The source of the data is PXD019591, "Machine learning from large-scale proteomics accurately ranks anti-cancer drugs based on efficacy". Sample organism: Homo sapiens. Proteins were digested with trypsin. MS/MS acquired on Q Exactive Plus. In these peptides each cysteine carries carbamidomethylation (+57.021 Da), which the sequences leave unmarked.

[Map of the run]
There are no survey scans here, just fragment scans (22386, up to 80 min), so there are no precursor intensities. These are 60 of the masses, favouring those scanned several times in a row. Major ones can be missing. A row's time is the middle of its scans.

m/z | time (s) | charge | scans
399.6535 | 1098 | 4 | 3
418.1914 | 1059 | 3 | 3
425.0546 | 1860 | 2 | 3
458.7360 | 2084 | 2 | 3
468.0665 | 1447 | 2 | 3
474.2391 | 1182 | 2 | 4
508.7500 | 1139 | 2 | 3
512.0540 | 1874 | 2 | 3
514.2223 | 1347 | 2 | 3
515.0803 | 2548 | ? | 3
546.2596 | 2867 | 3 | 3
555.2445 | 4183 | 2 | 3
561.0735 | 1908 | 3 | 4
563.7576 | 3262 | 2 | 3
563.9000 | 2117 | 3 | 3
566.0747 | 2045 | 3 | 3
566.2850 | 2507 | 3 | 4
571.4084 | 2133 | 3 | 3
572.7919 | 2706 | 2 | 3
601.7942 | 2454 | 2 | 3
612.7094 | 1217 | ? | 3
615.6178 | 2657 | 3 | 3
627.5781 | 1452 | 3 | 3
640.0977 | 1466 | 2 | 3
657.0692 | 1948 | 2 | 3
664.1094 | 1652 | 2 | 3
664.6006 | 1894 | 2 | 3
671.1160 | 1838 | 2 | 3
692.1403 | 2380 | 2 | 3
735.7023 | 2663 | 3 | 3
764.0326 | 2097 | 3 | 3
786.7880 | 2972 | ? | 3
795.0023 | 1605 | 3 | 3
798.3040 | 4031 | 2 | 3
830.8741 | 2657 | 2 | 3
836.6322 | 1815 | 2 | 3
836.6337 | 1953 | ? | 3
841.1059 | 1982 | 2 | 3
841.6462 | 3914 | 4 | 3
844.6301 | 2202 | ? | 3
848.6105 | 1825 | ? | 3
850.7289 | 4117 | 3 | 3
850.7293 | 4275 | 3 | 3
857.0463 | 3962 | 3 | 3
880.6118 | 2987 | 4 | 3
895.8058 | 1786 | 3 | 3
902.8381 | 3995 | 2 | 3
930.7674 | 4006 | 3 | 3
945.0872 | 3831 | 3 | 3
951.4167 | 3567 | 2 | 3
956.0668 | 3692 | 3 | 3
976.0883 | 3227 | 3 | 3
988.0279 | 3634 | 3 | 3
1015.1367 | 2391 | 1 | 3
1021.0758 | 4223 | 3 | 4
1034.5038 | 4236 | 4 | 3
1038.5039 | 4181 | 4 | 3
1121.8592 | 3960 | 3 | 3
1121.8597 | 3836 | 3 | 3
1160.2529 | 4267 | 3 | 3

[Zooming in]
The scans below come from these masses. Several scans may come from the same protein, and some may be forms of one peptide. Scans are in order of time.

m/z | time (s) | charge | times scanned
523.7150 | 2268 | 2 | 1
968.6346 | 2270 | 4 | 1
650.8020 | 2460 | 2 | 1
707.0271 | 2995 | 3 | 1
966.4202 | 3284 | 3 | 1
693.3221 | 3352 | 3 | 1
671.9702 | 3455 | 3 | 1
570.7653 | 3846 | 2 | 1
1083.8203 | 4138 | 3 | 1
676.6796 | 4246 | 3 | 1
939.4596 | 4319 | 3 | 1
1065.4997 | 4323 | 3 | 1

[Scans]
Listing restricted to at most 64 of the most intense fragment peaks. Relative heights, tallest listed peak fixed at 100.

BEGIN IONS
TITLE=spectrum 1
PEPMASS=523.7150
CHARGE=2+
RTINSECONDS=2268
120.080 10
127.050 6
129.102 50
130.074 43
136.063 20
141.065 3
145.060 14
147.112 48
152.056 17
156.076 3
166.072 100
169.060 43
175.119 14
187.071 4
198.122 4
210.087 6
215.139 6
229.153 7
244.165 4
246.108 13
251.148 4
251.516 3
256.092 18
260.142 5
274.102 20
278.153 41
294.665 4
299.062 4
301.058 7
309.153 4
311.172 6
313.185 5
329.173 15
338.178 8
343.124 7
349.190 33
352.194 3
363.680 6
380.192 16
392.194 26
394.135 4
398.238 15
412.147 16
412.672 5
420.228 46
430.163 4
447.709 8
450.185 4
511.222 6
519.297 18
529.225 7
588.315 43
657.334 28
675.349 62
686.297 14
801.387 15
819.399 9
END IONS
Leading candidate: [Acetyl]-SGSSS[Phospho]VAAMK
Assignment confidence: 0.99
Not ruled out: nothing close
Assigned peaks: internal-GS-H2O 127.050 | y1-H2O 129.102 | internal-GS 145.060 | y1 147.112 | b2-H2O 169.060 | b2 187.071 | a3 246.108 | b3-H2O 256.092 | y2-H2O 260.142 | b3 274.102 | y2 278.153 | y6-H3PO4++ 294.665 | y7-H3PO4++ 338.178 | b4-H2O 343.124 | y3 349.190 | y4 420.228 | y9-H2O++ 450.185 | y5 519.297 | b6-H3PO4 529.225 | y6-H3PO4 588.315 | y7-H3PO4 675.349 | y6 686.297 | y9-H3PO4 819.399

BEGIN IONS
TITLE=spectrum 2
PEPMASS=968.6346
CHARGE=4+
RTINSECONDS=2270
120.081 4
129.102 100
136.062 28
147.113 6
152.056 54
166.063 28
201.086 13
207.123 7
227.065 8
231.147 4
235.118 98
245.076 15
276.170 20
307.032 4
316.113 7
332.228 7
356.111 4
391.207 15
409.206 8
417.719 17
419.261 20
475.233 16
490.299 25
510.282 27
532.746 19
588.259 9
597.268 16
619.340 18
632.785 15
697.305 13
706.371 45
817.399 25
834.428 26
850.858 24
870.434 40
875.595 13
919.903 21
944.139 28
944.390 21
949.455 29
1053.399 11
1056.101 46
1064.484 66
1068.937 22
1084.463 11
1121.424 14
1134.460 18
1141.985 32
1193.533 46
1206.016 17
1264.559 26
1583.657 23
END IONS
Leading candidate: FKPHPSNMMS[Phospho]KLS[Phospho]SEDEEEDEAEDDQSEASGKK
Assignment confidence: 0.20
Not ruled out: FKPHPSNMMS[Phospho]KLSS[Phospho]EDEEEDEAEDDQSEASGKK [0.20]; FKPHPS[Phospho]NMMS[Phospho]KLSSEDEEEDEAEDDQSEASGKK [0.15]; FKPHPS[Phospho]NMMSKLS[Phospho]SEDEEEDEAEDDQSEASGKK [0.15]
Assigned peaks under the best match: Imm-F 120.081 | y1-H2O 129.102 | y1 147.113 | internal-EA 201.086 | internal-PH-CO 207.123 | internal-ED-H2O 227.065 | internal-PH 235.118 | internal-ED 245.076 | b2 276.170 | internal-DEA 316.113 | y3 332.228 | y8-NH3++ 409.206 | y8++ 417.719 | y4 419.261 | y9++ 475.233 | y5 490.299 | b4 510.282 | y10++ 532.746 | y11-H2O++ 588.259 | y11++ 597.268 | y6 619.340 | y12++ 632.785 | y13++ 697.305 | y7 706.371 | y8-NH3 817.399 | y8 834.428 | precursor-H3PO4++++ 944.139 | precursor-H3PO4++++ isotope 944.390 | y9 949.455 | b17++ 1053.399 | y10 1064.484 | b18-H3PO4++ 1068.937 | y29+++ 1121.424 | y11 1193.533 | y12 1264.559

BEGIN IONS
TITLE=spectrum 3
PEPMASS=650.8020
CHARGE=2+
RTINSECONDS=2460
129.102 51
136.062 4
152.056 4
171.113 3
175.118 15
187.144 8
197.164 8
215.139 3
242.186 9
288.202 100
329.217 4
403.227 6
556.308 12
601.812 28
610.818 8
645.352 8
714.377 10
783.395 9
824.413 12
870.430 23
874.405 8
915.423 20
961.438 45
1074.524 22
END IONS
Leading candidate: KLSCS[Phospho]LEDLR
Assignment confidence: 0.99
Not ruled out: nothing close
Assigned peaks: y1 175.118 | b2 242.186 | y2 288.202 | b3 329.217 | y3 403.227 | precursor-H3PO4++ 601.812 | y5 645.352 | y6-H3PO4 714.377 | y7-H3PO4 874.405 | b8-H3PO4 915.423 | y8-H3PO4 961.438 | y9-H3PO4 1074.524

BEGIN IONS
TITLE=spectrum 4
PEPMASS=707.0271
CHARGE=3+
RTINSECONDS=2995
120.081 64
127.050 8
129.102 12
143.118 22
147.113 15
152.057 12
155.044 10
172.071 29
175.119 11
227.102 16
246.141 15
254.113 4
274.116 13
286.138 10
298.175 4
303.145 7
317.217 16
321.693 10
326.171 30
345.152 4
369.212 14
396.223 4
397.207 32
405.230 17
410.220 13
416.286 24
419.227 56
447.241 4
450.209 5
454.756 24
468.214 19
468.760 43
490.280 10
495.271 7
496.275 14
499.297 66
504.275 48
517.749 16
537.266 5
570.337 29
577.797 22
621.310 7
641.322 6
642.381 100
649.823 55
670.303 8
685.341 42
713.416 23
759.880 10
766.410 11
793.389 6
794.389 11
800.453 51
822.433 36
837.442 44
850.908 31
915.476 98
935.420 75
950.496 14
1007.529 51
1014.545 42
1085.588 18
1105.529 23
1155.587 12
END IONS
Leading candidate: S[Phospho]PSSKPSLAVAVDSAPEVAVK
Assignment confidence: 0.85
Not ruled out: SPSSKPS[Phospho]LAVAVDSAPEVAVK [0.05]; SPS[Phospho]SKPSLAVAVDSAPEVAVK [0.05]
Assigned peaks under the best match: y1-H2O 129.102 | y1 147.113 | internal-PE 227.102 | b3-H3PO4 254.113 | internal-AVD 286.138 | internal-PSL 298.175 | y3 317.217 | y6++ 321.693 | internal-PEV 326.171 | internal-PSLA 369.212 | internal-APEV 397.207 | y4 416.286 | b9-H3PO4++ 419.227 | b9++ 468.214 | b10-H3PO4++ 468.760 | internal-PEVAV 496.275 | b11-H3PO4++ 504.275 | b10++ 517.749 | y6 642.381 | y7 713.416 | b8-H3PO4 766.410 | y8 800.453 | b9-H3PO4 837.442 | y9 915.476 | b9 935.420 | y10 1014.545 | y11 1085.588 | b11 1105.529

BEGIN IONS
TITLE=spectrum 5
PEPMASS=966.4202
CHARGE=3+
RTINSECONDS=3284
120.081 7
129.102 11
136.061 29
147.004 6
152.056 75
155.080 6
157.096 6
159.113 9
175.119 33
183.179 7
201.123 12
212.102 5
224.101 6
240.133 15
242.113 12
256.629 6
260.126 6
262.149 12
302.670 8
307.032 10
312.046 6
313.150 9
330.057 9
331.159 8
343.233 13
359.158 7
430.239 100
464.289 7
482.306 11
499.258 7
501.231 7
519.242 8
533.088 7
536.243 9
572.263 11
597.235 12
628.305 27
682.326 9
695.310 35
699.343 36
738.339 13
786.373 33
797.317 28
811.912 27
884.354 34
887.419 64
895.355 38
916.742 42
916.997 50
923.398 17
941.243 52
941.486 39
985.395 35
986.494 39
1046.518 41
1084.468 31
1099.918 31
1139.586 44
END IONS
Leading candidate: GTTATSAQAN[Deamidated]STPTSVAS[Phospho]VVTSAES[Phospho]PASR
Assignment confidence: 0.70
Not ruled out: GTTATSAQ[Deamidated]ANSTPTSVAS[Phospho]VVTSAES[Phospho]PASR [0.15]
Assigned peaks under the best match: y1 175.119 | internal-VT 201.123 | b3-H2O 242.113 | b3 260.126 | y2 262.149 | b4-H2O 313.150 | b4 331.159 | y4 430.239 | y5-H3PO4 499.258 | b6-H2O 501.231 | b6 519.242 | b7-H2O 572.263 | y5 597.235 | y6-H3PO4 628.305 | y7-H3PO4 699.343 | y8-H3PO4 786.373 | y7 797.317 | y8 884.354 | y9-H3PO4 887.419 | y9 985.395 | y10-H3PO4 986.494 | y10 1084.468

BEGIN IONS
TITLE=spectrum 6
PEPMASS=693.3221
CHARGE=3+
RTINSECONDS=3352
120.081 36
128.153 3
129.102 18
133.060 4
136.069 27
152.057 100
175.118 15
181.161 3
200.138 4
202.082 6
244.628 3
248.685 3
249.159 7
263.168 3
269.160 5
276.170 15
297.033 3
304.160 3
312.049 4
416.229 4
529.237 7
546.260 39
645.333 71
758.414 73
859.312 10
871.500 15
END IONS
Leading candidate: KFS[Phospho]AACNFSNILVNQER
Assignment confidence: 0.90
Not ruled out: KFSAACNFS[Phospho]NILVNQER [0.10]
Assigned peaks under the best match: Imm-F 120.081 | y1 175.118 | internal-SN 202.082 | b2 276.170 | y2 304.160 | b4-H3PO4 416.229 | y4-NH3 529.237 | y4 546.260 | y5 645.333 | y6 758.414 | b7 859.312 | y7 871.500

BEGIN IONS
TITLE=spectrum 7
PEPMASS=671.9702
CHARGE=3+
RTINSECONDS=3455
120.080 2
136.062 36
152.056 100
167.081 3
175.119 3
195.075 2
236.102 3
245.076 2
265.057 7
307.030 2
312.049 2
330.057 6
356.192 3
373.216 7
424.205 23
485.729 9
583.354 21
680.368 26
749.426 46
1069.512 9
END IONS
Leading candidate: S[Phospho]PS[Phospho]PLRGNVVPS[Phospho]PLPTR
Assignment confidence: 0.90
Not ruled out: nothing close
Assigned peaks: b2-H3PO4 167.081 | y1 175.119 | b2 265.057 | y3-NH3 356.192 | y3 373.216 | y7++ 424.205 | b9-H3PO4++ 485.729 | y5 583.354 | y7-H3PO4 749.426 | b10-H3PO4 1069.512

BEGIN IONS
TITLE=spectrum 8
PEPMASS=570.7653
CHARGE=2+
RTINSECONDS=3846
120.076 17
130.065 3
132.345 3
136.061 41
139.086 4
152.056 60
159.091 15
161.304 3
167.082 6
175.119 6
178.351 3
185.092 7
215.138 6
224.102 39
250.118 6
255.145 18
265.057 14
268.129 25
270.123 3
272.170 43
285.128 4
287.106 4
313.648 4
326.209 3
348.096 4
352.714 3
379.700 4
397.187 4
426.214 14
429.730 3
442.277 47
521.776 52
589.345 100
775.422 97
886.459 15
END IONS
Leading candidate: S[Phospho]PTWFGIPR
Assignment confidence: 0.98
Not ruled out: nothing close
Assigned peaks: Imm-W 159.091 | b2-H3PO4 167.082 | y1 175.119 | y2-NH3 255.145 | b2 265.057 | b3-H3PO4 268.129 | y2 272.170 | b3-H2O 348.096 | y6-NH3++ 379.700 | y7-H2O++ 429.730 | y4 442.277 | precursor-H3PO4++ 521.776 | y5 589.345 | y6 775.422

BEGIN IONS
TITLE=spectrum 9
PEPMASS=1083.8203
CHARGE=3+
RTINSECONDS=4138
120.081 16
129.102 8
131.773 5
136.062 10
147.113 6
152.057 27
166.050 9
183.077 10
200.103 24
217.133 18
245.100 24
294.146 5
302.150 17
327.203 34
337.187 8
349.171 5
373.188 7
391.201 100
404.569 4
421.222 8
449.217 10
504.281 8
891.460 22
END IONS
Leading candidate: AQPFGFIDS[Phospho]DTDAEEERIPAT[Phospho]PVVIPM[Oxidation]K
Assignment confidence: 0.35
Not ruled out: AQPFGFIDSDT[Phospho]DAEEERIPAT[Phospho]PVVIPM[Oxidation]K [0.20]
Assigned peaks under the best match: Imm-F 120.081 | y1-H2O 129.102 | y1 147.113 | b2-NH3 183.077 | b2 200.103 | y2 294.146 | internal-PFG 302.150 | y3-CH4SO 327.203 | y3-H2O 373.188 | y3 391.201 | internal-PFGF 449.217 | y4 504.281

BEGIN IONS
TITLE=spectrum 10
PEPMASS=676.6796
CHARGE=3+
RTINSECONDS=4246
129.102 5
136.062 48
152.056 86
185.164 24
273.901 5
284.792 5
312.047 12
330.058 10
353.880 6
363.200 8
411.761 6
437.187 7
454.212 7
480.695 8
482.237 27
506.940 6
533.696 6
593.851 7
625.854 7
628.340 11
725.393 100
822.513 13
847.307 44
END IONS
Leading candidate: not identified

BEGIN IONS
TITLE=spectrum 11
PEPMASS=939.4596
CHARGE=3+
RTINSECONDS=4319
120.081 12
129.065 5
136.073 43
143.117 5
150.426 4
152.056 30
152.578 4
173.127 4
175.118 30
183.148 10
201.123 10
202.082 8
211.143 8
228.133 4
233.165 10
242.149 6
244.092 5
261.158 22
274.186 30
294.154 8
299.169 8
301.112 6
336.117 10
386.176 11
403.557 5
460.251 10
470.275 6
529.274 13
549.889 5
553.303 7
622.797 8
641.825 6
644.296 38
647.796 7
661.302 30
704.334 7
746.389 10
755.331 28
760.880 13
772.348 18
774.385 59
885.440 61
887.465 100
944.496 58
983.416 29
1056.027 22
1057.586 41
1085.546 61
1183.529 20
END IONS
Leading candidate: RNDFQLIGIQDGYLSLLQDS[Phospho]GEVR
Assignment confidence: 0.99
Not ruled out: nothing close
Assigned peaks: Imm-F 120.081 | Imm-Y 136.073 | internal-LS-CO 173.127 | y1 175.118 | internal-LS 201.123 | internal-QL 242.149 | internal-QD 244.092 | y2 274.186 | internal-GIQ 299.169 | internal-QDG 301.112 | internal-DGY 336.117 | b3 386.176 | y4 460.251 | y5-H3PO4 529.274 | b11-H2O++ 641.825 | y6-H3PO4 644.296 | b5 661.302 | a6 746.389 | b13++ 760.880 | y7-H3PO4 772.348 | b6 774.385 | y8-H3PO4 885.440 | b7 887.465 | b8 944.496 | y8 983.416 | y10-H3PO4 1085.546 | y10 1183.529

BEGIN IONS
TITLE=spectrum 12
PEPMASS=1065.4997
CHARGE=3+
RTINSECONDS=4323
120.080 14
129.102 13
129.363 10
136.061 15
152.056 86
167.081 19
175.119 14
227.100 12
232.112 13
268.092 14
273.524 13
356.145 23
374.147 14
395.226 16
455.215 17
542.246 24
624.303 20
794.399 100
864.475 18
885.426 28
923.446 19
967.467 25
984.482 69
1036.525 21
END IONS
Leading candidate: SPEEVTELVLDNCLCVNGEIEGLNDTFK
Assignment confidence: 0.90
Not ruled out: nothing close
Assigned peaks: Imm-F 120.080 | y1-H2O 129.102 | b2-H2O 167.081 | internal-PE 227.100 | internal-PEE 356.145 | internal-CVN 374.147 | y3 395.226 | internal-PEEV 455.215 | b5 542.246 | y5 624.303 | y7 794.399 | b8 885.426 | y8 923.446 | b9 984.482 | y9 1036.525

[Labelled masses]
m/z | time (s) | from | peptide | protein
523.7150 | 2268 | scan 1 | [Acetyl]-SGSSS[Phospho]VAAMK | GNG5
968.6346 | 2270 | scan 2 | FKPHPSNMMS[Phospho]KLS[Phospho]SEDEEEDEAEDDQSEASGKK (only a guess) | NGDN, if the peptide is right
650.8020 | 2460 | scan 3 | KLSCS[Phospho]LEDLR | PPFIBP2
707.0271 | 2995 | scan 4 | S[Phospho]PSSKPSLAVAVDSAPEVAVK (site uncertain) | CDC40
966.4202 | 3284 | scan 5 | GTTATSAQAN[Deamidated]STPTSVAS[Phospho]VVTSAES[Phospho]PASR (uncertain) | GATAD2A
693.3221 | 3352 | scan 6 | KFS[Phospho]AACNFSNILVNQER (site uncertain) | EEPD1
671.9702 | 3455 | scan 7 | S[Phospho]PS[Phospho]PLRGNVVPS[Phospho]PLPTR | CARHSP1
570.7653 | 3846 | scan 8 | S[Phospho]PTWFGIPR | GTF2I
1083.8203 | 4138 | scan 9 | AQPFGFIDS[Phospho]DTDAEEERIPAT[Phospho]PVVIPM[Oxidation]K (only a guess) | MDC1, if the peptide is right
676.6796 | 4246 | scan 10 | unknown | -
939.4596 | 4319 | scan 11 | RNDFQLIGIQDGYLSLLQDS[Phospho]GEVR | EIF5A
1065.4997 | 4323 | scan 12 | SPEEVTELVLDNCLCVNGEIEGLNDTFK | ANP32E